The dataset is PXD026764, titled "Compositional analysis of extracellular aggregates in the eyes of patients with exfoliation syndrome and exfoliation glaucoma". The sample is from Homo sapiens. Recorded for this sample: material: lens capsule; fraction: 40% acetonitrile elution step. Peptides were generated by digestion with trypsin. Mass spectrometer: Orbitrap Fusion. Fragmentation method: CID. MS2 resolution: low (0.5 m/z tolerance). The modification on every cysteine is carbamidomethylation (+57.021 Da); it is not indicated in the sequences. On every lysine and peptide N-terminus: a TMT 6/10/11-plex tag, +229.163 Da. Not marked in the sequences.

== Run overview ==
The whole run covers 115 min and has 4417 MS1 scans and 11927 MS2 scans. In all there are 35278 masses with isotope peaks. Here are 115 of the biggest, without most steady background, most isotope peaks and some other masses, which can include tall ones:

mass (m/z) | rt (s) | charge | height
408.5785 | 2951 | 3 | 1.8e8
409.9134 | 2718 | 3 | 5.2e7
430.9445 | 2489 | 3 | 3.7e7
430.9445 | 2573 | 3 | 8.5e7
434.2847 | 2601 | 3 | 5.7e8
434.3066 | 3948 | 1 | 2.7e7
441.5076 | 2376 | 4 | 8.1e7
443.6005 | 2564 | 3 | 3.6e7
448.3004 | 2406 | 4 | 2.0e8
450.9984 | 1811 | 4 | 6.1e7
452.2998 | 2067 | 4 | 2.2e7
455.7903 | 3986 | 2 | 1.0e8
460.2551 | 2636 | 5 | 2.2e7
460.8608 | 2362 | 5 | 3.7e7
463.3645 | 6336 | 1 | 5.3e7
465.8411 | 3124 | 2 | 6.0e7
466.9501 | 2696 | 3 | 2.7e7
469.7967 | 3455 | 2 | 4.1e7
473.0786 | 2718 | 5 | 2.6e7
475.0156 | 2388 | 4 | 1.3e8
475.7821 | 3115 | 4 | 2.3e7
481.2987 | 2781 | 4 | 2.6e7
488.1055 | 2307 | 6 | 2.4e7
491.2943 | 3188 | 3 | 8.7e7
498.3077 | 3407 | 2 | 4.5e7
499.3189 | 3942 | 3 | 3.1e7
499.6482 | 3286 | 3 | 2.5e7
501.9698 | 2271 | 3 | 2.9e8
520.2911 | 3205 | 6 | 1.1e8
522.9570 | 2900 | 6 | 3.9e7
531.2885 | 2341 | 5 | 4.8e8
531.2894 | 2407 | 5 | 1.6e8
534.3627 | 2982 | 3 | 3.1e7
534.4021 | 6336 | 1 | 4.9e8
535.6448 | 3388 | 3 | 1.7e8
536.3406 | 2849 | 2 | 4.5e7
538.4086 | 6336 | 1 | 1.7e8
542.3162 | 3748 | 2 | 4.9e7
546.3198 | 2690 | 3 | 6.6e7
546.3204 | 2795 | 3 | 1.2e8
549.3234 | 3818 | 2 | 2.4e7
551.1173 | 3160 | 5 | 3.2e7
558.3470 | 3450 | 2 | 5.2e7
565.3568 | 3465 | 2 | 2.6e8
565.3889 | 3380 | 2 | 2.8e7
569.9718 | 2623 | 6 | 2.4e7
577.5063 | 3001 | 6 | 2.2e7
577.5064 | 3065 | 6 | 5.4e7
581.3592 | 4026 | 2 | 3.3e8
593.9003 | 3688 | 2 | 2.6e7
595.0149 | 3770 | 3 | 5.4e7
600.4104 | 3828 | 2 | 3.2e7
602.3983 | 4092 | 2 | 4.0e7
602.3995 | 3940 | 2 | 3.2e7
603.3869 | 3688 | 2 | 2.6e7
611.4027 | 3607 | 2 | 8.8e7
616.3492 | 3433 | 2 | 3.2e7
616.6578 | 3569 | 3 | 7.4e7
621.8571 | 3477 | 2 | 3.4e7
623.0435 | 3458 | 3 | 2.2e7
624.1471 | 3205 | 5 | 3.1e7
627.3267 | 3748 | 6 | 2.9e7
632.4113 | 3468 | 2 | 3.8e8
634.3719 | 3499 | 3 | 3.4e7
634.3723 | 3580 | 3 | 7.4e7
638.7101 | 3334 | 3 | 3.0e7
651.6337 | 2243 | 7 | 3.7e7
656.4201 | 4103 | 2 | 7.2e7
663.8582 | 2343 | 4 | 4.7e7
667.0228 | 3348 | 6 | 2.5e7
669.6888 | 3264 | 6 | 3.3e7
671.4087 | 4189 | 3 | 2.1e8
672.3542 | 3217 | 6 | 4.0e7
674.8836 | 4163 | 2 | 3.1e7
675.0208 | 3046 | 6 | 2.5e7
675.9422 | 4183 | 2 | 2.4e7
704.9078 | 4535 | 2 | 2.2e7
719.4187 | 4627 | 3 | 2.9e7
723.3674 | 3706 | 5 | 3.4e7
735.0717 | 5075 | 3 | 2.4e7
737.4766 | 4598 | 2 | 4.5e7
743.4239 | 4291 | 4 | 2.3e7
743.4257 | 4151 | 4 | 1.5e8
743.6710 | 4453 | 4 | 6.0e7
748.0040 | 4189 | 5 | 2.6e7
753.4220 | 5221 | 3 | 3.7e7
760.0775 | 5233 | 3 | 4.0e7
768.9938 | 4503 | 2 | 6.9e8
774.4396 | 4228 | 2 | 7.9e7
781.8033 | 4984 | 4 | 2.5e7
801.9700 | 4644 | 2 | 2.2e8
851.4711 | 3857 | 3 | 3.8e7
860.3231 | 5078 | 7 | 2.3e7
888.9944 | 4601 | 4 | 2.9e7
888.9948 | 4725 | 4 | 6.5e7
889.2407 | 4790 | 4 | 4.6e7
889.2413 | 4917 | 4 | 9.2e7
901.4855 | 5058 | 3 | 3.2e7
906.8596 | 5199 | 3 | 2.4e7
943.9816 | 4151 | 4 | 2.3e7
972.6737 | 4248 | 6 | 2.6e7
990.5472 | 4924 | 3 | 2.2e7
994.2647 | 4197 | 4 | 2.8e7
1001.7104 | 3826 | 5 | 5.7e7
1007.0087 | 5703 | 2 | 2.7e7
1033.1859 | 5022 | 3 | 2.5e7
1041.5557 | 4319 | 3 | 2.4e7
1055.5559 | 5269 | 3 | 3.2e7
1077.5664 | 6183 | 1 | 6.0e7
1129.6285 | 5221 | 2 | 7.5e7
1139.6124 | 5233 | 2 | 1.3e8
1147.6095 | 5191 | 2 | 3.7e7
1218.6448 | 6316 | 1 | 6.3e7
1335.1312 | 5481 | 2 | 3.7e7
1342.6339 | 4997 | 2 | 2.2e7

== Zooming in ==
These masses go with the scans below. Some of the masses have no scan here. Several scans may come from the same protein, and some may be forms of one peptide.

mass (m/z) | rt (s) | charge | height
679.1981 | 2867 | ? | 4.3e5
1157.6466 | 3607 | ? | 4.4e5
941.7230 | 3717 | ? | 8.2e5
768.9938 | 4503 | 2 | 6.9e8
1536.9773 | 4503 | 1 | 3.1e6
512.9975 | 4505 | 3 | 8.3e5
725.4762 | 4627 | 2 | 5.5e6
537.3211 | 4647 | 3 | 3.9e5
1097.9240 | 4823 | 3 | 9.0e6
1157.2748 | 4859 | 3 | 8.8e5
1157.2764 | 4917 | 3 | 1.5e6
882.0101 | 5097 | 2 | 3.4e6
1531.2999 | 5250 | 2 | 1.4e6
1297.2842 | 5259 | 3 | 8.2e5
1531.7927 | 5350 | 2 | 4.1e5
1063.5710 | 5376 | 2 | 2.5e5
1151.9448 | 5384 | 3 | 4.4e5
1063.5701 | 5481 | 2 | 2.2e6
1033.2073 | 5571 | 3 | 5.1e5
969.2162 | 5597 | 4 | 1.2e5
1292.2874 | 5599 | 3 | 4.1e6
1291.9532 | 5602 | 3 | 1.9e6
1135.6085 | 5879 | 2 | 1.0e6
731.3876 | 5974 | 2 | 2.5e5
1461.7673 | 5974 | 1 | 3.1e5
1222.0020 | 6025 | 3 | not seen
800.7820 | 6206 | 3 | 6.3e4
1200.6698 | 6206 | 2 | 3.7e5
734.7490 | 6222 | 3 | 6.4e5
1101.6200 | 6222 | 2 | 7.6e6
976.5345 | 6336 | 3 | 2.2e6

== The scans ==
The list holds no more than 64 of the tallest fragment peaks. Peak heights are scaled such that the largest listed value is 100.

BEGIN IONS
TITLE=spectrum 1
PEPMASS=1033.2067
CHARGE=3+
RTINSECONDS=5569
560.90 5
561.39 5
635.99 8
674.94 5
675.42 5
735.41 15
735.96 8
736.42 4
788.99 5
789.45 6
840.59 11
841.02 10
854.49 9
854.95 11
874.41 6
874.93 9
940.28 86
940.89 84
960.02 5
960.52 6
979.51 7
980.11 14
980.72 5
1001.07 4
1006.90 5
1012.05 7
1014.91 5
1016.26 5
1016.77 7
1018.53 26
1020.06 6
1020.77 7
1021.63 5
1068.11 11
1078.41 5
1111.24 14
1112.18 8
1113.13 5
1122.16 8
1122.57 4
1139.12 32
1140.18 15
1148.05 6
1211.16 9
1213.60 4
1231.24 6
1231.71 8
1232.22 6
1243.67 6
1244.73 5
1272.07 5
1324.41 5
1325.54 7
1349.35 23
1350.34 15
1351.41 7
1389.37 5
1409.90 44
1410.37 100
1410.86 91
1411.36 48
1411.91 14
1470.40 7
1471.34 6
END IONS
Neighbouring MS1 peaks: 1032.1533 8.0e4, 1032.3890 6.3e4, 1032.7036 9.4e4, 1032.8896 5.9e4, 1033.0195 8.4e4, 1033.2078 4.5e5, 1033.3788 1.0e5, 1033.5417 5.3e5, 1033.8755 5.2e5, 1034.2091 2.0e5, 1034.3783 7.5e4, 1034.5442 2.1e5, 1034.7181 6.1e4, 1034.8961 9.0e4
Fragment matches:
mz,ion
635.99,y3+ +KPY
1122.16,y7+
1389.37,y10+ +PVA
874.93,y13++ +PMM
980.11,y15++ +PL
1068.11,b7+
1139.12,b8+ +A
1349.35,b10+ +PL
854.95,b13++ +PMM
1231.24,b20++
1410.37,b21++ +K
1111.24,a8+
1140.18,b8+ iso1
1350.34,b10+ iso1
Rank 1: SYWLSTTAPLPMMPVAEDEIKPY [0.30]; or something else [0.70]

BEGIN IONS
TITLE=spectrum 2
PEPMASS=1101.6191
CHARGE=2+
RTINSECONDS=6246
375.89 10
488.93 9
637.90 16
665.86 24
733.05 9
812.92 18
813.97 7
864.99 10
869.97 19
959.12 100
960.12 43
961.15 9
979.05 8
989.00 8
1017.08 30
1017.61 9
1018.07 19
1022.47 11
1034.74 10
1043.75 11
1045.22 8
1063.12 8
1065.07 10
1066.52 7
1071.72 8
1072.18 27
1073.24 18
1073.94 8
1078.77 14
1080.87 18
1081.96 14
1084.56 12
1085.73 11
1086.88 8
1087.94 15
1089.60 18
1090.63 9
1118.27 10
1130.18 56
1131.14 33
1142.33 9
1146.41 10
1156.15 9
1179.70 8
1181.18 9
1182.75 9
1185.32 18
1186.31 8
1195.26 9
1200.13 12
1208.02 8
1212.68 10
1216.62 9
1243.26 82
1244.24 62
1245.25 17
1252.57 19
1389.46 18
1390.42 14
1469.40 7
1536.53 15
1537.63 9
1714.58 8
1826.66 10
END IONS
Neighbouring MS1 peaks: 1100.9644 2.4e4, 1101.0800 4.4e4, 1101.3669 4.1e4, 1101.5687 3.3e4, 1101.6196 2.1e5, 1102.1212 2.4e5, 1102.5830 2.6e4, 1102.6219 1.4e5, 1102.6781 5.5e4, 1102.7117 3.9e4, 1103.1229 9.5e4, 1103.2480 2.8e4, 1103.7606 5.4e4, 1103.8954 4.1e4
Fragment matches:
mz,ion
375.89,y1+ +K
488.93,y2+ +I
733.05,y4+ +ML
959.12,y6+ +PE
1072.18,y7+ +L
1185.32,y8+ +L
1389.46,y10+ +GF
1536.53,y11+ +F
665.86,b4+
812.92,b5+ +F
869.97,b6+ +G
1017.08,b7+ +F
1130.18,b8+ +L
1243.26,b9+ +L
1469.40,b11+ +PE
1826.66,b14+ +MLI
637.90,a4+
989.00,a7+
813.97,b5+ iso1
960.12,y6+ iso1
1073.24,y7+ iso1
1131.14,b8+ iso1
1186.31,y8+ iso1
1244.24,b9+ iso1
1390.42,y10+ iso1
1537.63,y11+ iso1
Rank 1: DTGYFGFLLPEMLIK [0.99]

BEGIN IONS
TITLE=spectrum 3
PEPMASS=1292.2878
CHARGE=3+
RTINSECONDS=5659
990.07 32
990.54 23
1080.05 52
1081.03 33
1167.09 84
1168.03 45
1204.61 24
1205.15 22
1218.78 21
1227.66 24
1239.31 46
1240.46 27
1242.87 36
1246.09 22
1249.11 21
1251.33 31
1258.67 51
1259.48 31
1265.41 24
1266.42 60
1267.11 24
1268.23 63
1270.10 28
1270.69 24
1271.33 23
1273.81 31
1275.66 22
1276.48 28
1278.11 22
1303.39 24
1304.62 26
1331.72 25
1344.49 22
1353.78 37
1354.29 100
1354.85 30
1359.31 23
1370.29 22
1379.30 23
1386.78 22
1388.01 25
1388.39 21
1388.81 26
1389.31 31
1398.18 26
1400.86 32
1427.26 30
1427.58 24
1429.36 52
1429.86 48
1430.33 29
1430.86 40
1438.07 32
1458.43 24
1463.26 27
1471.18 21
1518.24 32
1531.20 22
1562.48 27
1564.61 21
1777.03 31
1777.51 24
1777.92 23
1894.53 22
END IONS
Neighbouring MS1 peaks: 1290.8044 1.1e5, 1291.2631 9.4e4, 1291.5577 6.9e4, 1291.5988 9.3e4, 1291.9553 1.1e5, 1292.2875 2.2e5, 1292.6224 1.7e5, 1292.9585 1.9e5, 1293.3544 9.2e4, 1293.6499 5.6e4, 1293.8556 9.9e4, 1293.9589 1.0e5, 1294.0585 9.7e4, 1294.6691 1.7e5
Fragment matches:
mz,ion
1080.05,y9+
1167.09,y10+ +S
1266.42,y11+ +V
1379.30,y12+ +L
1894.53,y18+
1463.26,y28++
1427.26,b10+
1564.61,b11+ +H
990.07,b16++
1204.61,b21++
1304.62,b23++ +SL
1354.29,b24++ +V
1518.24,b28++
1777.03,b32++
1249.11,y11-NH3+
1388.39,b25-H2O++
1081.03,y9+ iso1
1168.03,y10+ iso1
Rank 1: SLWIGYSFLMHTAAGDEGGGQSLVSPGSCLEDFR via the M+1 peak [0.90]

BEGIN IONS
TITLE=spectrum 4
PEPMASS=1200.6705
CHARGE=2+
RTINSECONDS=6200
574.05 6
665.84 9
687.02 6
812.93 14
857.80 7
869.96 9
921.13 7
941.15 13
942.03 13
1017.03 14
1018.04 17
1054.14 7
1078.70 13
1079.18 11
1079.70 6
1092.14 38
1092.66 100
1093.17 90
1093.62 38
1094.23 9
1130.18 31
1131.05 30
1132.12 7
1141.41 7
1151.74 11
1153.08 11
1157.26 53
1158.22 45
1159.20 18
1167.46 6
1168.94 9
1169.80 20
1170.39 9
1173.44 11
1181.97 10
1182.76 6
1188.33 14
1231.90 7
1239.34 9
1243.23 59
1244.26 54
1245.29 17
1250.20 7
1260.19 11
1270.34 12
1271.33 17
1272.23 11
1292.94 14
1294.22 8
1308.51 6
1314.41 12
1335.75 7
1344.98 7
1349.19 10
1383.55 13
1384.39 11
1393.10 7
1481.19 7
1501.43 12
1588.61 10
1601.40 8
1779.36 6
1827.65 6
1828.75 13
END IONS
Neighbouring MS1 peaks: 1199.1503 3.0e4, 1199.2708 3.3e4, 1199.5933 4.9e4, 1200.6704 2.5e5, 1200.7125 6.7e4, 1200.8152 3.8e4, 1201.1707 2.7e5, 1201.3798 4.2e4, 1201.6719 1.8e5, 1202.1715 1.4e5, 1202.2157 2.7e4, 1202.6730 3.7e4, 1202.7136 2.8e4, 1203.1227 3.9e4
Compared with scan 2, the neutral mass is about 198.10 Da heavier. The peaks in common include that scan's b4+, b5+, b6+, b7+, b8+ and b9+. Moved by the same mass: scan 2's y1+ to 574.05 (y3+ here), y2+ to 687.02 (y4+ here), y6+ to 1157.26 (y8+ here), y7+ to 1270.34 (y9+ here), y8+ to 1383.55 (y10+ here).
Fragment matches:
mz,ion
574.05,y3+ +KPT
687.02,y4+ +I
1157.26,y8+
1270.34,y9+ +L
1383.55,y10+ +L
665.84,b4+
812.93,b5+ +F
869.96,b6+ +G
1017.03,b7+ +F
1130.18,b8+ +L
1243.23,b9+ +L
1092.66,b15++
1158.22,y8+ iso1
1244.26,b9+ iso1
1384.39,y10+ iso1
Rank 1: DTGYFGFLLPEMLIKPT [0.98]

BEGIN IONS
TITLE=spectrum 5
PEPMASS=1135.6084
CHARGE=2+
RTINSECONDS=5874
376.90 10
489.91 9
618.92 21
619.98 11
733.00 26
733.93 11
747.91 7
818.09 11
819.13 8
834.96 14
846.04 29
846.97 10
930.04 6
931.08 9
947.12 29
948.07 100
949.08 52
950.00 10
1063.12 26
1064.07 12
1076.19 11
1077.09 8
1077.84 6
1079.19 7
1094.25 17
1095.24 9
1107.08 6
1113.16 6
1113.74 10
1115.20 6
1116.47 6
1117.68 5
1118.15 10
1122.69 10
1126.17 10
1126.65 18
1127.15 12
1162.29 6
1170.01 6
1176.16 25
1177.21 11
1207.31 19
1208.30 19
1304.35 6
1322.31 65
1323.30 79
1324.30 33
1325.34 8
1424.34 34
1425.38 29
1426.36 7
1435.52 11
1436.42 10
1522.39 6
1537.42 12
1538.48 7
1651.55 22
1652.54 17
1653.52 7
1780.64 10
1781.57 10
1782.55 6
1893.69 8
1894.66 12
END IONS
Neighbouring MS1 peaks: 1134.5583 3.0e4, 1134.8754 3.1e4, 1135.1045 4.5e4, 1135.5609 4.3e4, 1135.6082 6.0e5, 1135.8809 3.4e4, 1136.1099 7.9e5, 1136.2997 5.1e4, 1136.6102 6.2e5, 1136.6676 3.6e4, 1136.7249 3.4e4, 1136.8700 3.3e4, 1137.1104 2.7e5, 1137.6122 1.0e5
Fragment matches:
mz,ion
747.91,y6+
834.96,y7+ +S
948.07,y8+ +L
1063.12,y9+ +D
1176.16,y10+ +L
1323.30,y11+ +F
1424.34,y12+ +T
1537.42,y13+ +L
1651.55,y14+ +N
1780.64,y15+ +E
1893.69,y16+ +L
376.90,b1+ +F
489.91,b2+ +L
618.92,b3+ +E
733.00,b4+ +N
846.04,b5+ +L
947.12,b6+ +T
1094.25,b7+ +F
1207.31,b8+ +L
1322.31,b9+ +D
1435.52,b10+ +L
1522.39,b11+ +S
931.08,y8-NH3+
1076.19,b7-H2O+
1304.35,b9-H2O+
818.09,a5+
1126.17,precursor-H2O++
619.98,b3+ iso1
733.93,b4+ iso1
846.97,b5+ iso1
949.08,y8+ iso1
1064.07,y9+ iso1
1077.09,b7-H2O+ iso1
1095.24,b7+ iso1
1177.21,y10+ iso1
1324.30,y11+ iso1
1425.38,y12+ iso1
1436.42,b10+ iso1
1538.48,y13+ iso1
1652.54,y14+ iso1
1781.57,y15+ iso1
Rank 1: FLENLTFLDLSSNQLMR [0.99]

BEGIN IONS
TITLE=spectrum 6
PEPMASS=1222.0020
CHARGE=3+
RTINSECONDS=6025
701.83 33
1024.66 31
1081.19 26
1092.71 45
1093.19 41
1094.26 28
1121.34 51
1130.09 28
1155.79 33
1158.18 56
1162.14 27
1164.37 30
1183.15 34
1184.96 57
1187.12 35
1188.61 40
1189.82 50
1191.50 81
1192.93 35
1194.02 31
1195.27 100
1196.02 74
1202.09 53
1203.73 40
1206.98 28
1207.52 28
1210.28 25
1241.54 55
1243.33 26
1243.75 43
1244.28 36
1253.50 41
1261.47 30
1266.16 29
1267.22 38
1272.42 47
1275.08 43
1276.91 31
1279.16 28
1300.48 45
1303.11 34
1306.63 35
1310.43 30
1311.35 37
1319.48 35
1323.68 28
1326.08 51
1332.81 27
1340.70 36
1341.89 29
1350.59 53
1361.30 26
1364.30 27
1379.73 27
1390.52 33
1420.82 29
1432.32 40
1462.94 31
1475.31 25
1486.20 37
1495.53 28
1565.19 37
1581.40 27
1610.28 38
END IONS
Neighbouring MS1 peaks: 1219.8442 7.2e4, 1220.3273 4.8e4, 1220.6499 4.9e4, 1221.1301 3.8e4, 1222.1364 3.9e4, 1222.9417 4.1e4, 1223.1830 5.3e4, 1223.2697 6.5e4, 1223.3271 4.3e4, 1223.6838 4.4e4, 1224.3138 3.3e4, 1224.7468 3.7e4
Fragment matches:
mz,ion
1162.14,y16++
1267.22,y18++ +LP
1323.68,y19++ +L
1243.75,b9+
1340.70,b10+ +P
1092.71,b15++
1341.89,b10+ iso1
Rank 1: DTGYFGFLLPEMLIKPTCTETMLAVK via the M+1 peak [0.35]; or something else [0.65]

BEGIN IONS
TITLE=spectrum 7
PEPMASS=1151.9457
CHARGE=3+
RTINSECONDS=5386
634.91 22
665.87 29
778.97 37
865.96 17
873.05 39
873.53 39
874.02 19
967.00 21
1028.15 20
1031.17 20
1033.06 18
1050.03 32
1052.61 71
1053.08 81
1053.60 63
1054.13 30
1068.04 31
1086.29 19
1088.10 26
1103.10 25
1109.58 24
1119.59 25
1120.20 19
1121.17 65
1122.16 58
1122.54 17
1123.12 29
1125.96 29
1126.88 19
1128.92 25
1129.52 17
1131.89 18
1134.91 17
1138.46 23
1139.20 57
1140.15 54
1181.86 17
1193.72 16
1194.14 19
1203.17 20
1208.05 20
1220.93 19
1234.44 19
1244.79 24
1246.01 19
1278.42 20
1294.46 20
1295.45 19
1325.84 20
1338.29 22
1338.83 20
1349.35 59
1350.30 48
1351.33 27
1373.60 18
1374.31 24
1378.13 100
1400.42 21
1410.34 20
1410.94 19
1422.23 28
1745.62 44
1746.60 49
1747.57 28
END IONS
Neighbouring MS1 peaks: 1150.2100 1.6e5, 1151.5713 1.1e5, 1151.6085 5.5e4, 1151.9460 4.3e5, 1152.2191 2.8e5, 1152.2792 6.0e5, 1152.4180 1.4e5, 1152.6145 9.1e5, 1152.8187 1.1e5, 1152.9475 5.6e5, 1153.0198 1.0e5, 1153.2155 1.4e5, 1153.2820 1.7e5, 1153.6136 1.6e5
Fragment matches:
mz,ion
634.91,y5+
1234.44,y8+ +EIK
1745.62,y13+
873.05,y13++
1109.58,y17++
1193.72,y19++ +AP
1294.46,y21++ +TT
1338.29,y22++ +S
665.87,b3+ +SYW
778.97,b4+ +L
1139.20,b8+
1410.34,b21++
1121.17,b8-H2O+
1052.61,b17++ or y16++
1349.35,y9+ or b10+
1122.16,b8-H2O+ iso1
1746.60,y13+ iso1
Rank 1: SYWLSTTAPLPMMPVAEDEIKPYISR [0.90]

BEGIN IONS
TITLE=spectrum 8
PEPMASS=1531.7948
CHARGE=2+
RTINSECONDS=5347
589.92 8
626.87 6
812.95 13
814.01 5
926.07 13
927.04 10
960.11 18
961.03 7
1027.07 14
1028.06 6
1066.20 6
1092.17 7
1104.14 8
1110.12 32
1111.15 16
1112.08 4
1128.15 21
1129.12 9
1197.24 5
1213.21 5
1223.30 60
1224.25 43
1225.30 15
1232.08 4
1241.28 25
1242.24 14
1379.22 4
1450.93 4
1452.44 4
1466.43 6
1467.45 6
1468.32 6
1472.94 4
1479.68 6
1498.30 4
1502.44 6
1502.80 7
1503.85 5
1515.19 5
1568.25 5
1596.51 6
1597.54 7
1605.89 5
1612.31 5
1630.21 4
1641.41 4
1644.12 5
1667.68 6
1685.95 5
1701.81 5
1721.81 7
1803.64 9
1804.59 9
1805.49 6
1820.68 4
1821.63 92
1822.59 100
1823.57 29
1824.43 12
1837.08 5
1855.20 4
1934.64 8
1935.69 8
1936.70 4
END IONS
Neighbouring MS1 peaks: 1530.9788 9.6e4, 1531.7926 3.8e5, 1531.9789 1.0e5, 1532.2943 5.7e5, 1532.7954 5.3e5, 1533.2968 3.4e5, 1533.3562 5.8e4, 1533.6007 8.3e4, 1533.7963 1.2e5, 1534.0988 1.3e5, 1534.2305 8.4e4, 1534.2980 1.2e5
Fragment matches:
mz,ion
589.92,y3+ +TLK
960.11,y7+
1104.14,y9+ +GS
1466.43,y12+ +SFQ
1821.63,y15+ +PEQ[+0.9840]
1934.64,y16+ +I
626.87,b3+ +YSF
812.95,b4+ +W
926.07,b5+ +L
1027.07,b6+ +T
1128.15,b7+ +T
1241.28,b8+ +I
1596.51,b11+ +PEQ[+0.9840]
1110.12,b7-H2O+
1223.30,b8-H2O+
1213.21,a8+
814.01,b4+ iso1
961.03,y7+ iso1
1028.06,b6+ iso1
1111.15,b7-H2O+ iso1
1129.12,b7+ iso1
1224.25,b8-H2O+ iso1
1242.24,b8+ iso1
1597.54,b11+ iso1
1822.59,y15+ iso1
1935.69,y16+ iso1
Rank 1: YSFWLTTIPEQ[+0.9840]SFQGSPSADTLK [0.80]; or YSFWLTTIPEQSFQ[+0.9840]GSPSADTLK [0.15]
These differ only in where the modification sits.

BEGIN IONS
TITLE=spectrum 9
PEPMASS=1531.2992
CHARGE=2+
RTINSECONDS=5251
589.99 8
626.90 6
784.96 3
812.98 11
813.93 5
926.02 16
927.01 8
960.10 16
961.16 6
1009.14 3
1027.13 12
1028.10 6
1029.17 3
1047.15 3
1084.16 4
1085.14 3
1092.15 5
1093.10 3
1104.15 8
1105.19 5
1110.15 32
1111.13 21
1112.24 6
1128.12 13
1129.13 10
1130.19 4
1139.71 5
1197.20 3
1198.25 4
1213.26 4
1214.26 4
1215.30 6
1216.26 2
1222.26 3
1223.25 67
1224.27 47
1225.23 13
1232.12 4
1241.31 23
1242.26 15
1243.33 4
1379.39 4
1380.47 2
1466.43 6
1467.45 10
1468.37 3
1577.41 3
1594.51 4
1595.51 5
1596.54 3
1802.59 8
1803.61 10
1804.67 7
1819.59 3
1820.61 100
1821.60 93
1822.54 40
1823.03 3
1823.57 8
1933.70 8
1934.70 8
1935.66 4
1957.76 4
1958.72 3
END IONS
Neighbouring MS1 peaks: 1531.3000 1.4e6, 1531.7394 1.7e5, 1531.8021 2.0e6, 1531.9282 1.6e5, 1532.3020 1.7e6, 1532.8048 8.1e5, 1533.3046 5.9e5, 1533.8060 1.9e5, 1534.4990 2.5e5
Fragment matches:
mz,ion
589.99,y3+ +TLK
960.10,y7+
1047.15,y8+ +S
1104.15,y9+ +G
1379.39,y11+ +FQ
1466.43,y12+ +S
1594.51,y13+ +Q
1820.61,y15+ +PE
1933.70,y16+ +I
626.90,b3+ +YSF
812.98,b4+ +W
926.02,b5+ +L
1027.13,b6+ +T
1128.12,b7+ +T
1241.31,b8+ +I
1467.45,b10+ +PE
1595.51,b11+ +Q
1957.76,b14+ +SFQ
1215.30,y10-NH3+
1802.59,y15-H2O+
1803.61,y15-NH3+
1009.14,b6-H2O+
1110.15,b7-H2O+
1223.25,b8-H2O+
784.96,a4+
1213.26,a8+
813.93,b4+ iso1
927.01,b5+ iso1
961.16,y7+ iso1
1028.10,b6+ iso1
1105.19,y9+ iso1
1111.13,b7-H2O+ iso1
1129.13,b7+ iso1
1216.26,y10-NH3+ iso1
1224.27,b8-H2O+ iso1
1242.26,b8+ iso1
1380.47,y11+ iso1
1468.37,b10+ iso1
1596.54,b11+ iso1
1804.67,y15-NH3+ iso1
1821.60,y15+ iso1
1934.70,y16+ iso1
1958.72,b14+ iso1
Rank 1: YSFWLTTIPEQSFQGSPSADTLK [0.99]

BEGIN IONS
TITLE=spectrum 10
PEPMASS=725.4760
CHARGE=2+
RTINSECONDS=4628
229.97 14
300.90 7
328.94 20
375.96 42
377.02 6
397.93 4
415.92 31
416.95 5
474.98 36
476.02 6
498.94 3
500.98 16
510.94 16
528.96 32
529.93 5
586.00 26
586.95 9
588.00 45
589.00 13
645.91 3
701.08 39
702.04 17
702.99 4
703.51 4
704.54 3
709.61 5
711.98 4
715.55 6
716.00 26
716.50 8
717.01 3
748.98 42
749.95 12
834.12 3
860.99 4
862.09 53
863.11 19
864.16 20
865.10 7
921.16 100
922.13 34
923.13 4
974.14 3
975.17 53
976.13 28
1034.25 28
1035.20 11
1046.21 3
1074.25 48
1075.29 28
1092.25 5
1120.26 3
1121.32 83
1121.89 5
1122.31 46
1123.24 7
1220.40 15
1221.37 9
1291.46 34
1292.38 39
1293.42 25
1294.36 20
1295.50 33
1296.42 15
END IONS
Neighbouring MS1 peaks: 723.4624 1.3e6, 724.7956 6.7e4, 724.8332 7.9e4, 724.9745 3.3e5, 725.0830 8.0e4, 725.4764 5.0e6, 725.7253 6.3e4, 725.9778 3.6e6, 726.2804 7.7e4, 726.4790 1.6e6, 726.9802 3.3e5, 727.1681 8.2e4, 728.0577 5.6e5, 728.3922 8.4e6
Fragment matches:
mz,ion
375.96,y1+ +K
474.98,y2+ +V
588.00,y3+ +L
701.08,y4+ +L
864.16,y5+ +Y
921.16,y6+ +G
1034.25,y7+ +I
1121.32,y8+ +S
328.94,b1+ +V
415.92,b2+ +S
528.96,b3+ +I
586.00,b4+ +G
748.98,b5+ +Y
862.09,b6+ +L
975.17,b7+ +L
1074.25,b8+ +V
397.93,b2-H2O+
510.94,b3-H2O+
300.90,a1+
500.98,a3+
834.12,a6+
1046.21,a8+
716.00,precursor-H2O++
377.02,y1+ iso1
416.95,b2+ iso1
476.02,y2+ iso1
529.93,b3+ iso1
586.95,b4+ iso1
589.00,y3+ iso1
702.04,y4+ iso1
749.95,b5+ iso1
863.11,b6+ iso1
865.10,y5+ iso1
922.13,y6+ iso1
976.13,b7+ iso1
1035.20,y7+ iso1
1075.29,b8+ iso1
Rank 1: VSIGYLLVK [0.99]

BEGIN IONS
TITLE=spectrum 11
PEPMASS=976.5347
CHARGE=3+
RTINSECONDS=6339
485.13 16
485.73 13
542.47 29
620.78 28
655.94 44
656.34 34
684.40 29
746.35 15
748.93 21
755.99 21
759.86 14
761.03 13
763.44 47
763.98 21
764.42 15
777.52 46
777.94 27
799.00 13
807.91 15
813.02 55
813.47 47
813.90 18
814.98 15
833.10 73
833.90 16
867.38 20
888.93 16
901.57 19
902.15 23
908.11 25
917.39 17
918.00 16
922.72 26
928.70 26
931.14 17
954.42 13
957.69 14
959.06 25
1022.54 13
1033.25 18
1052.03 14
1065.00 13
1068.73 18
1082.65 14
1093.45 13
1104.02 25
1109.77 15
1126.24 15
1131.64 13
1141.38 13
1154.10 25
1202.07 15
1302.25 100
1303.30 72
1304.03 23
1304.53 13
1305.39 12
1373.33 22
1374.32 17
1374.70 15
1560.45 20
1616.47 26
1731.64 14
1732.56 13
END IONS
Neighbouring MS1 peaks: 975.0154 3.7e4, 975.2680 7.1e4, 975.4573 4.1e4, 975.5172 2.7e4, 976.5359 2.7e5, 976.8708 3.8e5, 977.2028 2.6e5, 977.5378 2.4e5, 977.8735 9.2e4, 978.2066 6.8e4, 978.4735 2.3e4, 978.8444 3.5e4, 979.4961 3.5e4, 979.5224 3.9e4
Fragment matches:
mz,ion
1302.25,y11+
1373.33,y12+ +A
1616.47,y14+ +GW
1731.64,y15+ +D
922.72,y16++ +L
1154.10,y20++
833.10,b5+
485.73,b6++ +H
655.94,b9++ +LLD
777.52,b11++ +GW
813.02,b12++ +A
833.90,b5+ iso1
1303.30,y11+ iso1
1374.32,y12+ iso1
1732.56,y15+ iso1
Rank 1: LYDLVHLLDGWAPNLAFIETELR [0.65]; or something else [0.35]

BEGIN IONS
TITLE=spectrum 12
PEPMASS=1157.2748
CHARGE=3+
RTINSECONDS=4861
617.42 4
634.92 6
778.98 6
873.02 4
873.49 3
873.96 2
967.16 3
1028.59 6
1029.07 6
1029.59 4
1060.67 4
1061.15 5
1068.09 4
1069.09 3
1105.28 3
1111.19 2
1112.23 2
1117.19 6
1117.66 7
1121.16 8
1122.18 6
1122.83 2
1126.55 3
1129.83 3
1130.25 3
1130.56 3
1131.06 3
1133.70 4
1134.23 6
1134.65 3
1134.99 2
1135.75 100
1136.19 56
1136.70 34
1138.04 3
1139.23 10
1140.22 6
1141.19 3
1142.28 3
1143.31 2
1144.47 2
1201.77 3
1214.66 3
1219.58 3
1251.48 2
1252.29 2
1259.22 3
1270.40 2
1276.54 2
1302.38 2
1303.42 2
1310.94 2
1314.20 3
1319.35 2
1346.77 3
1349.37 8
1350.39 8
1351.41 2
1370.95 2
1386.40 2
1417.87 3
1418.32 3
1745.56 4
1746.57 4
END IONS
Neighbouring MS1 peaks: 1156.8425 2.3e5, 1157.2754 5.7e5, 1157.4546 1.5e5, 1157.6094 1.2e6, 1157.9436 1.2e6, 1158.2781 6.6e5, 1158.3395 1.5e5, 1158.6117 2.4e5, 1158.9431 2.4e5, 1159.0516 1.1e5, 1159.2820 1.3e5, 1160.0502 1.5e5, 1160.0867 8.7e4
Fragment matches:
mz,ion
634.92,y5+
1105.28,y7+ +IK
1745.56,y13+
1117.19,y17++
1302.38,y21++
778.98,b4+
967.16,b6+ +ST
1068.09,b7+ +T
1139.23,b8+ +A
1417.87,b21++
1069.09,b7+ iso1
1140.22,b8+ iso1
1746.57,y13+ iso1
Rank 1: SYWLSTTAPLPM[+15.9949]MPVAEDEIKPYISR [0.50]; or SYWLSTTAPLPMM[+15.9949]PVAEDEIKPYISR [0.40]
These differ only in where the modification sits.

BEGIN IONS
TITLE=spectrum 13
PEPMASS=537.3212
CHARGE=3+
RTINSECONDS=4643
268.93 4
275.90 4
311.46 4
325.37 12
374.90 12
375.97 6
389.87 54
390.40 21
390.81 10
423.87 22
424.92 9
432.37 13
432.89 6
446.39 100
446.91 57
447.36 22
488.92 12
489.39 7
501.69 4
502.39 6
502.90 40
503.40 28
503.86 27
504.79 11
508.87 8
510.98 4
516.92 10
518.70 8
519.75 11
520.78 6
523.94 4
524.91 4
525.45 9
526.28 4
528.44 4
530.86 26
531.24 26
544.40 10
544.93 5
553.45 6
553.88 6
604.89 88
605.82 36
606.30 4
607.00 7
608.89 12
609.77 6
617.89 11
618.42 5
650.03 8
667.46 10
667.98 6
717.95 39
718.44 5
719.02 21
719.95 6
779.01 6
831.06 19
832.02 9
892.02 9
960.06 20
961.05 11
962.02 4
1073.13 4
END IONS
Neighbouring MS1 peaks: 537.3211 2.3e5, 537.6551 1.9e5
Fragment matches:
mz,ion
275.90,y2+ +TR
374.90,y3+ +V
604.89,y5+ +TE
717.95,y6+ +L
831.06,y7+ +L
960.06,y8+ +E
1073.13,y9+ +L
423.87,b2+ +GH
268.93,b3++ +I
650.03,b4+ +L
325.37,b4++
779.01,b5+ +E
389.87,b5++
446.39,b6++ +L
502.90,b7++ +L
553.45,b8++ +T
617.89,b9++ +E
667.46,b10++ +V
544.40,b8-H2O++
608.89,b9-H2O++
508.87,a3+
531.24,precursor-H2O+++
424.92,b2+ iso1
605.82,y5+ iso1
832.02,y7+ iso1
961.05,y8+ iso1
Rank 1: GHILELLTEVTR [0.99]

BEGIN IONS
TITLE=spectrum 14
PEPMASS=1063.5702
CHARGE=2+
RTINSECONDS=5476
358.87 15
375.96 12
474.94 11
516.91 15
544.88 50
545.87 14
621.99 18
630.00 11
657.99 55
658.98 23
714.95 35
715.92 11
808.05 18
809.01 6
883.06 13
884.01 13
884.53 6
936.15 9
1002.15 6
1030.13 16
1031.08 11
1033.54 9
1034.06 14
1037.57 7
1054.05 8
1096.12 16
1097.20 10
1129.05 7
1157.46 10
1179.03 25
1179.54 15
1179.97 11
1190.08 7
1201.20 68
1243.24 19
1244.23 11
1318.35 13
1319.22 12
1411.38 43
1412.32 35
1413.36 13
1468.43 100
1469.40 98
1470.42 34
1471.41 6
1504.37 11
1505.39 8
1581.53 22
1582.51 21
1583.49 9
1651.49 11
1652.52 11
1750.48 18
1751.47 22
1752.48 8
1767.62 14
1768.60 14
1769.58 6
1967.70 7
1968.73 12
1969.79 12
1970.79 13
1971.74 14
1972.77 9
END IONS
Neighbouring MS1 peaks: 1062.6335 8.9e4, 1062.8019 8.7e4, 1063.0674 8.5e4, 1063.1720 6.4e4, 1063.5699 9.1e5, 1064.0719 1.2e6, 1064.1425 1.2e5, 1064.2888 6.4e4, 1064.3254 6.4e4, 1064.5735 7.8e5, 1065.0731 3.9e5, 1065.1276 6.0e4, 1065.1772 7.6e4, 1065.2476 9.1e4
Fragment matches:
mz,ion
375.96,y1+ +K
474.94,y2+ +V
621.99,y3+ +F
808.05,y4+ +W
936.15,y5+ +Q
1096.12,y6+ +C
1243.24,y7+ +F
1411.38,y9+ +PA
1468.43,y10+ +G
1581.53,y11+ +I
1767.62,y12+ +W
884.53,y12++
358.87,b1+ +E
544.88,b2+ +W
657.99,b3+ +I
714.95,b4+ +G
883.06,b6+ +PA
1030.13,b7+ +F
1318.35,b9+ +CQ
1504.37,b10+ +W
1651.49,b11+ +F
1750.48,b12+ +V
516.91,a2+
630.00,a3+
1002.15,a7+
545.87,b2+ iso1
658.98,b3+ iso1
715.92,b4+ iso1
809.01,y4+ iso1
1031.08,b7+ iso1
1097.20,y6+ iso1
1244.23,y7+ iso1
1319.22,b9+ iso1
1412.32,y9+ iso1
1469.40,y10+ iso1
1505.39,b10+ iso1
1582.51,y11+ iso1
1652.52,b11+ iso1
1751.47,b12+ iso1
1768.60,y12+ iso1
Rank 1: EWIGPAFCQWFVK [0.99]

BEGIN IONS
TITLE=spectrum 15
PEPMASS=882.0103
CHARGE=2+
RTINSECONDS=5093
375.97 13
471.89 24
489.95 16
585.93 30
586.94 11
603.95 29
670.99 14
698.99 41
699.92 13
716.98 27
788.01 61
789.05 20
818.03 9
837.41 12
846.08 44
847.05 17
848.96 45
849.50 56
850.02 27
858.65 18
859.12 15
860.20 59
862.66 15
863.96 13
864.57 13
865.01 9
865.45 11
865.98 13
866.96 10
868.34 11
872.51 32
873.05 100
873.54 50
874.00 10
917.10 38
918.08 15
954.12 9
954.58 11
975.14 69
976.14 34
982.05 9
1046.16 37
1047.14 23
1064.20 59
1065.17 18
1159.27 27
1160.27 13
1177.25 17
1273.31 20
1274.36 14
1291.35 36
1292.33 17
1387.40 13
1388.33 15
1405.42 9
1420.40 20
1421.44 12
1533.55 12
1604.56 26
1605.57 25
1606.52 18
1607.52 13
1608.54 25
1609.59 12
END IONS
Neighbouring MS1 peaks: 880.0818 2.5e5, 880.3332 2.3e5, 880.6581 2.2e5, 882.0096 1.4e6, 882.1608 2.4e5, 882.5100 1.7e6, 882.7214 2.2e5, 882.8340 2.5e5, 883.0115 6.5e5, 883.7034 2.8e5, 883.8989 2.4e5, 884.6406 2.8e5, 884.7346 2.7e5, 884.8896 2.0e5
Fragment matches:
mz,ion
375.97,y1+ +K
489.95,y2+ +N
603.95,y3+ +N
716.98,y4+ +L
788.01,y5+ +A
917.10,y6+ +E
1064.20,y7+ +F
1177.25,y8+ +L
1291.35,y9+ +N
1420.40,y10+ +E
471.89,b2+ +LE
585.93,b3+ +N
698.99,b4+ +L
846.08,b5+ +F
975.14,b6+ +E
1046.16,b7+ +A
1159.27,b8+ +L
1273.31,b9+ +N
1387.40,b10+ +N
670.99,a4+
873.05,precursor-H2O++
873.54,precursor-NH3++
699.92,b4+ iso1
789.05,y5+ iso1
847.05,b5+ iso1
918.08,y6+ iso1
976.14,b6+ iso1
1065.17,y7+ iso1
1292.33,y9+ iso1
1421.44,y10+ iso1
Rank 1: LENLFEALNNK [0.99]

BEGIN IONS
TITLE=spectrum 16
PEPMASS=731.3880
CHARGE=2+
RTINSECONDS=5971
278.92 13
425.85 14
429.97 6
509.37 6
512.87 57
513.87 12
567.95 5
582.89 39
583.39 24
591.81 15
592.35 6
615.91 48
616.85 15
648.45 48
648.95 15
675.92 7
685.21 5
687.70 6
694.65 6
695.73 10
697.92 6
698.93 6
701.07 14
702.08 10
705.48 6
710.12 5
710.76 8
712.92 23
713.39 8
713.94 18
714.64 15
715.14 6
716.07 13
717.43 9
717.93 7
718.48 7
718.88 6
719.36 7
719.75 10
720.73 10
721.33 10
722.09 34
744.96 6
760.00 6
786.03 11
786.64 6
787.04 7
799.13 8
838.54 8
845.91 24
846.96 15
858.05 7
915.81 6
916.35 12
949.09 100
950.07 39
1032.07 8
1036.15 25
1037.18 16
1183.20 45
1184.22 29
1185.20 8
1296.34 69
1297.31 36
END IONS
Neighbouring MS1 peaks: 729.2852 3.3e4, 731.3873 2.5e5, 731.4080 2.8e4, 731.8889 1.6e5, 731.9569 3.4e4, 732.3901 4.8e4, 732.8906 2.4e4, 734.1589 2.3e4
Fragment matches:
mz,ion
278.92,y2+ +LM[+15.9949]
425.85,y3+ +F
512.87,y4+ +S
675.92,y5+ +Y
845.91,y7+ +IG
1032.07,y8+ +W
429.97,b2+ +SL
615.91,b3+ +W
786.03,b5+ +IG
949.09,b6+ +Y
1036.15,b7+ +S
1183.20,b8+ +F
1296.34,b9+ +L
701.07,a4+
722.09,precursor-H2O++
513.87,y4+ iso1
616.85,b3+ iso1
846.96,y7+ iso1
950.07,b6+ iso1
1037.18,b7+ iso1
1184.22,b8+ iso1
1297.31,b9+ iso1
Rank 1: SLWIGYSFLM[+15.9949] [0.98]

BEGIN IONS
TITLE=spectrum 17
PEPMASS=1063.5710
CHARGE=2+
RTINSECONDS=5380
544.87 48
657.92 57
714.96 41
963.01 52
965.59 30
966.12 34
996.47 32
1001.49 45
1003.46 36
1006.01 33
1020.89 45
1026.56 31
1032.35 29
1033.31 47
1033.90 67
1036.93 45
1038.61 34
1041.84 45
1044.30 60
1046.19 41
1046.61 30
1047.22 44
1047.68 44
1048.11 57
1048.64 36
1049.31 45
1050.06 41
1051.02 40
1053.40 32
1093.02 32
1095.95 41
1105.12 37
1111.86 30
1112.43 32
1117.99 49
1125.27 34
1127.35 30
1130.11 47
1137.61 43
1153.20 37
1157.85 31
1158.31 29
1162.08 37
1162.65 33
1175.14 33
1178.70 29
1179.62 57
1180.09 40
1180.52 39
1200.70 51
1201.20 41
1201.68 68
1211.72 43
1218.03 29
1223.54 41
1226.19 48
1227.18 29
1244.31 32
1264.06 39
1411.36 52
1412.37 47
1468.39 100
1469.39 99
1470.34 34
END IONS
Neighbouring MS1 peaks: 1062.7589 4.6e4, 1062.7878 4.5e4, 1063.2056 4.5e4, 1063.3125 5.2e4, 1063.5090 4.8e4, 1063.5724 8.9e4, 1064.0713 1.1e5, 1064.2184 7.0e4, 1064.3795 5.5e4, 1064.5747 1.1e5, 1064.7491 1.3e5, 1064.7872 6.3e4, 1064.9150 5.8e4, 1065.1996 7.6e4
Fragment matches:
mz,ion
1411.36,y9+
1468.39,y10+ +G
544.87,b2+ +EW
714.96,b4+ +IG
1412.37,y9+ iso1
1469.39,y10+ iso1
Rank 1: EWIGPAFCQWFVK [0.40]; or something else [0.60]

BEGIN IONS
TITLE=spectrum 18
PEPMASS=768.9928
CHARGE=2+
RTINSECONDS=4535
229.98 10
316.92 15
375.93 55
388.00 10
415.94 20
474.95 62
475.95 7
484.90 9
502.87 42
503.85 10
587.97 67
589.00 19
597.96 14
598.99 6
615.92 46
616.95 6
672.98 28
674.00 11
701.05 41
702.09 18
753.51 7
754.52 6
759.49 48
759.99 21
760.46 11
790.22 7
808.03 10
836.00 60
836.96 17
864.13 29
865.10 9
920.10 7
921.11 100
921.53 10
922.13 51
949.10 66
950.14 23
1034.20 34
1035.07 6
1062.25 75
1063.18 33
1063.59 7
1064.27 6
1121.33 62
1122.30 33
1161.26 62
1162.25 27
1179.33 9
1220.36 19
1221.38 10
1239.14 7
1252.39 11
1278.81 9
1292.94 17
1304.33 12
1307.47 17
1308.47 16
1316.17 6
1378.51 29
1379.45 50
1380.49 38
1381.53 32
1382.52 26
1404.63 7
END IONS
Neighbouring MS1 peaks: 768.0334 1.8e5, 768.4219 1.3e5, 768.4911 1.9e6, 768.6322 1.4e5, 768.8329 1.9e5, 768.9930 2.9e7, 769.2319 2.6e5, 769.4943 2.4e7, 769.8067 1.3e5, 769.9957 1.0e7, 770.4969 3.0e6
Against scan 10, this peptide measures about 87.03 Da heavier. Shared peaks include that scan's y1+, y2+, y3+, y4+, y5+, y6+, y7+ and y8+. Moved by the same mass: scan 10's b1+ to 415.94 (b2+ here), b2+ to 502.87 (b3+ here), b3+ to 615.92 (b4+ here), b4+ to 672.98 (b5+ here), b5+ to 836.00 (b6+ here).
Fragment matches:
mz,ion
375.93,y1+ +K
474.95,y2+ +V
587.97,y3+ +L
701.05,y4+ +L
864.13,y5+ +Y
921.11,y6+ +G
1034.20,y7+ +I
1121.33,y8+ +S
1220.36,y9+ +V
316.92,b1+ +S
415.94,b2+ +V
502.87,b3+ +S
615.92,b4+ +I
672.98,b5+ +G
836.00,b6+ +Y
949.10,b7+ +L
1062.25,b8+ +L
1161.26,b9+ +V
484.90,b3-H2O+
597.96,b4-H2O+
388.00,a2+
808.03,a6+
475.95,y2+ iso1
503.85,b3+ iso1
589.00,y3+ iso1
616.95,b4+ iso1
674.00,b5+ iso1
702.09,y4+ iso1
836.96,b6+ iso1
865.10,y5+ iso1
950.14,b7+ iso1
1035.07,y7+ iso1
1063.18,b8+ iso1
1122.30,y8+ iso1
1162.25,b9+ iso1
1221.38,y9+ iso1
Rank 1: SVSIGYLLVK [0.99]

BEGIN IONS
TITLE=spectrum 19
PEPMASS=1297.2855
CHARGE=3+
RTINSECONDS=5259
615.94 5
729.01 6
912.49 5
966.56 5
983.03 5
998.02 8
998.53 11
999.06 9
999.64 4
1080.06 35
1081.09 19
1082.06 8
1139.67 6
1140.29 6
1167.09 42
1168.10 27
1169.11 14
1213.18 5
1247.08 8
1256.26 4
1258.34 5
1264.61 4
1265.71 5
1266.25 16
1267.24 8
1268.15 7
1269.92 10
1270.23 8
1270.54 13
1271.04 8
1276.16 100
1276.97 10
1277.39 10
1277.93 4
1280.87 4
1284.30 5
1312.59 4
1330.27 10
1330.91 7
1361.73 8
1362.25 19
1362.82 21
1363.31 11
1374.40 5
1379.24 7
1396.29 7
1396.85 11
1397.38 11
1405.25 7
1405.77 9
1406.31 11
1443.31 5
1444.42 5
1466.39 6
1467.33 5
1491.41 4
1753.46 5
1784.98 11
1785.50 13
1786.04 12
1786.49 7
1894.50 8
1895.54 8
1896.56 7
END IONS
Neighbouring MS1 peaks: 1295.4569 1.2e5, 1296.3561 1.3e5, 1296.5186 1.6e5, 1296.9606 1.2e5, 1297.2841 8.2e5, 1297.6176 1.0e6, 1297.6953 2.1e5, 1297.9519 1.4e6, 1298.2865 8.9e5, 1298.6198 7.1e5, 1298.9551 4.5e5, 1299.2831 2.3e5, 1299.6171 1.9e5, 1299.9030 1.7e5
Fragment matches:
mz,ion
983.03,y8+
1080.06,y9+ +P
1167.09,y10+ +S
1266.25,y11+ +V
1379.24,y12+ +L
1466.39,y13+ +S
1894.50,y18+
615.94,b3+ +SLW
729.01,b4+ +I
1443.31,b10+
998.53,b16++
1312.59,b23++
1405.77,b25++ +VS
1784.98,b32++
1247.08,b22-H2O++
1362.25,b24++ or y12-NH3+
1396.85,b25-NH3++ or b25-H2O++
1081.09,y9+ iso1
1168.10,y10+ iso1
1267.24,y11+ iso1
1444.42,b10+ iso1
1467.33,y13+ iso1
1895.54,y18+ iso1
Rank 1: SLWIGYSFLM[+15.9949]HTAAGDEGGGQSLVSPGSCLEDFR [0.90]

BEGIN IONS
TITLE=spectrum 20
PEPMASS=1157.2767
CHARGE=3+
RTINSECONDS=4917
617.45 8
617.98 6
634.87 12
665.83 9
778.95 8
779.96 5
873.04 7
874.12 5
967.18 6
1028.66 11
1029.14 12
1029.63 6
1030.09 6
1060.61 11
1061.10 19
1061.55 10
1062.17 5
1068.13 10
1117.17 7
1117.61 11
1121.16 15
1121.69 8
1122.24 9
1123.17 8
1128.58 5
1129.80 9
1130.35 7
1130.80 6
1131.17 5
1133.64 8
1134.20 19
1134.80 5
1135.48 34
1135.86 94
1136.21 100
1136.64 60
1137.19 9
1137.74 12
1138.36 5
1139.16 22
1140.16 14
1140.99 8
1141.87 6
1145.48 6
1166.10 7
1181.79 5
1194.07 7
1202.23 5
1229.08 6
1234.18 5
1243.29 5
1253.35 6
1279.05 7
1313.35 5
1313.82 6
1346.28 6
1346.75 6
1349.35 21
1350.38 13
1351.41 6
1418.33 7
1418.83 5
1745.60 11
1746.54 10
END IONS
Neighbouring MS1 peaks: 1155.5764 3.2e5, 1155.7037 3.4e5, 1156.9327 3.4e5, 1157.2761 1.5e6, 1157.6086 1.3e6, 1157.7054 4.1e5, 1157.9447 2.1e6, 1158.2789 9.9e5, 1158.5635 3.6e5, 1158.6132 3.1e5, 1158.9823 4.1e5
Fragment matches:
mz,ion
634.87,y5+
617.45,y8++ +EIK
1745.60,y13+
873.04,y13++
1117.61,y17++
1166.10,y18++ +P
778.95,b4+
967.18,b6+ +ST
1068.13,b7+ +T
1139.16,b8+ +A
1121.16,b8-H2O+
1060.61,y16++ or b17++
1349.35,y9+ or b10+
779.96,b4+ iso1
1140.16,b8+ iso1
1746.54,y13+ iso1
Rank 1: SYWLSTTAPLPM[+15.9949]MPVAEDEIKPYISR [0.50]; or SYWLSTTAPLPMM[+15.9949]PVAEDEIKPYISR [0.40]
These differ only in where the modification sits.

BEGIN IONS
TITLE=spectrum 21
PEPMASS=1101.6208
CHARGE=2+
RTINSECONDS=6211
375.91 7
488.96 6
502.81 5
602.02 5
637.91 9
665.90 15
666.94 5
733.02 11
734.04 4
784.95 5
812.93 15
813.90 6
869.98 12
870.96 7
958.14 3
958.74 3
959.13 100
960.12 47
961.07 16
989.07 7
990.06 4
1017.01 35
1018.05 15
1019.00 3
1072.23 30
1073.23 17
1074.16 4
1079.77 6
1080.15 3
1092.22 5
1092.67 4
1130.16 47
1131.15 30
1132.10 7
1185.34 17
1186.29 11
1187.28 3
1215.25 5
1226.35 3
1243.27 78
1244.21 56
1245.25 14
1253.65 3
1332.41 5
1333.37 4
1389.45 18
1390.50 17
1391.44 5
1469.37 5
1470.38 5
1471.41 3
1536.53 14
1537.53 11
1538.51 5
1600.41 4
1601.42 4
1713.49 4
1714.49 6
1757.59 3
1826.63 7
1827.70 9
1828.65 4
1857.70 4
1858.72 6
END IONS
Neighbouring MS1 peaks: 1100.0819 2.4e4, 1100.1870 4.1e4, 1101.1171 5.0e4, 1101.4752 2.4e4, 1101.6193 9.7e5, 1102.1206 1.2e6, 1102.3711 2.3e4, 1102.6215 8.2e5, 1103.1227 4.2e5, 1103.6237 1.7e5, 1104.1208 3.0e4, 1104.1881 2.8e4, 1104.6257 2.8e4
The same precursor as scan 2. Recurring here: that scan's y1+, y2+, y4+, y6+, y7+, y8+, y10+ and y11+.
Fragment matches:
mz,ion
375.91,y1+ +K
488.96,y2+ +I
602.02,y3+ +L
733.02,y4+ +M
959.13,y6+ +PE
1072.23,y7+ +L
1185.34,y8+ +L
1332.41,y9+ +F
1389.45,y10+ +G
1536.53,y11+ +F
1857.70,y14+ +TGY
502.81,b3+ +DTG
665.90,b4+ +Y
812.93,b5+ +F
869.98,b6+ +G
1017.01,b7+ +F
1130.16,b8+ +L
1243.27,b9+ +L
1469.37,b11+ +PE
1600.41,b12+ +M
1713.49,b13+ +L
1826.63,b14+ +I
637.91,a4+
784.95,a5+
989.07,a7+
1215.25,a9+
1092.22,precursor-H2O++
666.94,b4+ iso1
734.04,y4+ iso1
813.90,b5+ iso1
870.96,b6+ iso1
960.12,y6+ iso1
1018.05,b7+ iso1
1073.23,y7+ iso1
1131.15,b8+ iso1
1186.29,y8+ iso1
1244.21,b9+ iso1
1333.37,y9+ iso1
1390.50,y10+ iso1
1470.38,b11+ iso1
1537.53,y11+ iso1
1601.42,b12+ iso1
1714.49,b13+ iso1
1827.70,b14+ iso1
Rank 1: DTGYFGFLLPEMLIK [0.99]

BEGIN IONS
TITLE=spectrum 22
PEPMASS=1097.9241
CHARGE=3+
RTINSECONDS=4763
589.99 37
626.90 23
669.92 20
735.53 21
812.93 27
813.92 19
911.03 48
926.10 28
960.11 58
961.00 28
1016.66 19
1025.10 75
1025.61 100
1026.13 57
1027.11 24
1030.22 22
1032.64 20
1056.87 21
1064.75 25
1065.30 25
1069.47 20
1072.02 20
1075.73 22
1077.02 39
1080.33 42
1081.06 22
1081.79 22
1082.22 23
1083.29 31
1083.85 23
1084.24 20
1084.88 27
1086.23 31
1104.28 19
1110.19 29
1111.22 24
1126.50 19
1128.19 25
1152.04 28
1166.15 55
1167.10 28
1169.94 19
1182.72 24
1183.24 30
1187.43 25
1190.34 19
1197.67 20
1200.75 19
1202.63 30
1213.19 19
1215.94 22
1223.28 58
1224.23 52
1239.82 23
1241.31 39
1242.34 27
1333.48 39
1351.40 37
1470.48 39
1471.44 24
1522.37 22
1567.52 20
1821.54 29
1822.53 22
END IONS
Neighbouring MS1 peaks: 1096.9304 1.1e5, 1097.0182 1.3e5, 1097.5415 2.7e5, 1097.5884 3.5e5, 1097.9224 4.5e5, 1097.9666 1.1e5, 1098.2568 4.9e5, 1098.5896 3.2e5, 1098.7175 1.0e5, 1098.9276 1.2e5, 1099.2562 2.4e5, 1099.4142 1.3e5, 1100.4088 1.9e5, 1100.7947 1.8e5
Fragment matches: none
Rank 1: none found

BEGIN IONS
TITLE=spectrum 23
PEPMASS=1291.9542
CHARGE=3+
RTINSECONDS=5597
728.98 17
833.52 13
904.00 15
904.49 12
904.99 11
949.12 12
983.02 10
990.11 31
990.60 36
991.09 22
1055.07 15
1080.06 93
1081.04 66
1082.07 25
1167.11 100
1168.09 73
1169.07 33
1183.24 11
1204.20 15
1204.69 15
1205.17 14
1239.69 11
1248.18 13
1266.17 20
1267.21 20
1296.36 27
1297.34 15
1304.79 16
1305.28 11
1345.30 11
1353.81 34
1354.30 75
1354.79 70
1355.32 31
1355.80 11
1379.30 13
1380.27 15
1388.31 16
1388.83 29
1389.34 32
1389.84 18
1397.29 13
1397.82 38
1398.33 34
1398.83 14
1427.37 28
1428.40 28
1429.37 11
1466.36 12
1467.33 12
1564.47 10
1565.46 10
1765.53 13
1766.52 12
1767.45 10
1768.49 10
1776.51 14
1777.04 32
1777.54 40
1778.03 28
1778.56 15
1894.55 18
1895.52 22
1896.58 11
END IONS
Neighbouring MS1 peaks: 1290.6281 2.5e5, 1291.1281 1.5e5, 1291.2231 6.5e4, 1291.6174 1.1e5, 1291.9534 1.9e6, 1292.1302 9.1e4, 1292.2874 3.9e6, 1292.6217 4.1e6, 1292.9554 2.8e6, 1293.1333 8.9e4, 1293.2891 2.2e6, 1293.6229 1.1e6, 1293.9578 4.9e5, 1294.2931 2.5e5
Against scan 19, this peptide measures about 15.99 Da lighter. Shared peaks include that scan's b4+, y8+, y9+, y10+, y11+, y12+, y13+ and y18+. Shifted by that mass, divided by the ion's charge: scan 19's b10+ to 1427.37, b16++ to 990.60, b23++ to 1304.79, b25++ to 1397.82, b32++ to 1777.04.
Fragment matches:
mz,ion
983.02,y8+
1080.06,y9+ +P
1167.11,y10+ +S
1266.17,y11+ +V
1379.30,y12+ +L
1466.36,y13+ +S
1765.53,y17+
1894.55,y18+ +E
728.98,b4+
949.12,b6+ +GY
1183.24,b8+ +SF
1296.36,b9+ +L
1427.37,b10+ +M
1564.47,b11+ +H
904.49,b14++ +TAA
990.60,b16++ +GD
1055.07,b17++ +E
1204.69,b21++
1304.79,b23++ +SL
1354.30,b24++ +V
1397.82,b25++ +S
1777.04,b32++
1248.18,b22++ or y11-H2O+
1081.04,y9+ iso1
1168.09,y10+ iso1
1297.34,b9+ iso1
1428.40,b10+ iso1
1467.33,y13+ iso1
1565.46,b11+ iso1
1766.52,y17+ iso1
1895.52,y18+ iso1
Rank 1: SLWIGYSFLMHTAAGDEGGGQSLVSPGSCLEDFR [0.99]

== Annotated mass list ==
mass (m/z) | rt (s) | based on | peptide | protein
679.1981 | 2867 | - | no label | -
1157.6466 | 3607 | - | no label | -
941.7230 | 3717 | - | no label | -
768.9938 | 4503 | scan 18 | SVSIGYLLVK | COL4A2
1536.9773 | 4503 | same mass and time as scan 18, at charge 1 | SVSIGYLLVK | COL4A2
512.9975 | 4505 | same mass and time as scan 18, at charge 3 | SVSIGYLLVK | COL4A2
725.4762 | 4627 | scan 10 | VSIGYLLVK | COL4A2
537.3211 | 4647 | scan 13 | GHILELLTEVTR | CASP14, a contaminant
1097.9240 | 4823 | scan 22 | no label | -
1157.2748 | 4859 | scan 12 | SYWLSTTAPLPM[+15.9949]MPVAEDEIKPYISR (site uncertain) | COL4A2
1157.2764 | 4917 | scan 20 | SYWLSTTAPLPM[+15.9949]MPVAEDEIKPYISR (site uncertain) | COL4A2
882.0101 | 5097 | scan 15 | LENLFEALNNK | CASP14, a contaminant
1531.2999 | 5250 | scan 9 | YSFWLTTIPEQSFQGSPSADTLK | COL4A2
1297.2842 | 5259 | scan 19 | SLWIGYSFLM[+15.9949]HTAAGDEGGGQSLVSPGSCLEDFR | COL4A2
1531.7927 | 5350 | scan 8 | YSFWLTTIPEQ[+0.9840]SFQGSPSADTLK (site uncertain) | COL4A2
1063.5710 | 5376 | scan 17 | EWIGPAFCQWFVK (only a guess) | CPA6, if the peptide is right
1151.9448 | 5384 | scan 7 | SYWLSTTAPLPMMPVAEDEIKPYISR | COL4A2
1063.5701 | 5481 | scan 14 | EWIGPAFCQWFVK | CPA6
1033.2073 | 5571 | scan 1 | SYWLSTTAPLPMMPVAEDEIKPY (only a guess) | COL4A2, if the peptide is right
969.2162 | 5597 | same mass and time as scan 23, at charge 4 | SLWIGYSFLMHTAAGDEGGGQSLVSPGSCLEDFR | COL4A2
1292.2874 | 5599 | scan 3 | SLWIGYSFLMHTAAGDEGGGQSLVSPGSCLEDFR via the M+1 peak | COL4A2
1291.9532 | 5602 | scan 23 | SLWIGYSFLMHTAAGDEGGGQSLVSPGSCLEDFR | COL4A2
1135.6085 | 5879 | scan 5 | FLENLTFLDLSSNQLMR | LRIT1
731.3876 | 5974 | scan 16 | SLWIGYSFLM[+15.9949] | COL4A2 (or a close relative)
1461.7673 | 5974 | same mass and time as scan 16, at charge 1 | SLWIGYSFLM[+15.9949] | COL4A2 (or a close relative)
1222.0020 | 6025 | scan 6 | DTGYFGFLLPEMLIKPTCTETMLAVK via the M+1 peak (only a guess) | CPA6, if the peptide is right
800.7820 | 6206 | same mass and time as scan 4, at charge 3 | DTGYFGFLLPEMLIKPT | CPA6
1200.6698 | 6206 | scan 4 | DTGYFGFLLPEMLIKPT | CPA6
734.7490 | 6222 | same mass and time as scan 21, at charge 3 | DTGYFGFLLPEMLIK | CPA6
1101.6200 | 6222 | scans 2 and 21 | DTGYFGFLLPEMLIK | CPA6
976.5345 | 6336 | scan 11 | LYDLVHLLDGWAPNLAFIETELR (uncertain) | LRIT1, if the peptide is right

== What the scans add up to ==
- Scans 2, 4, 14 and 21: 3 peptides of Carboxypeptidase A6 (CPA6, Q8N4T0). These scans cover residues 199-211 and 401-417 of its 437 residues. Scans 6 and 17 may belong here too.
- Scans 3, 7, 8, 9, 10, 12, 16, 18, 19, 20 and 23: 6 peptides of Collagen alpha-2(IV) chain (COL4A2, P08572). These scans cover residues 1485-1494, 1564-1589, 1618-1651 and 1672-1694 of its 1712 residues. 1 of the peptides could also come from a close relative. Scan 1 may belong here too.
- Scans 13 and 15: 2 peptides of Caspase-14 (CASP14, P31944), a common contaminant. These scans cover residues 105-115 and 200-211 of its 242 residues.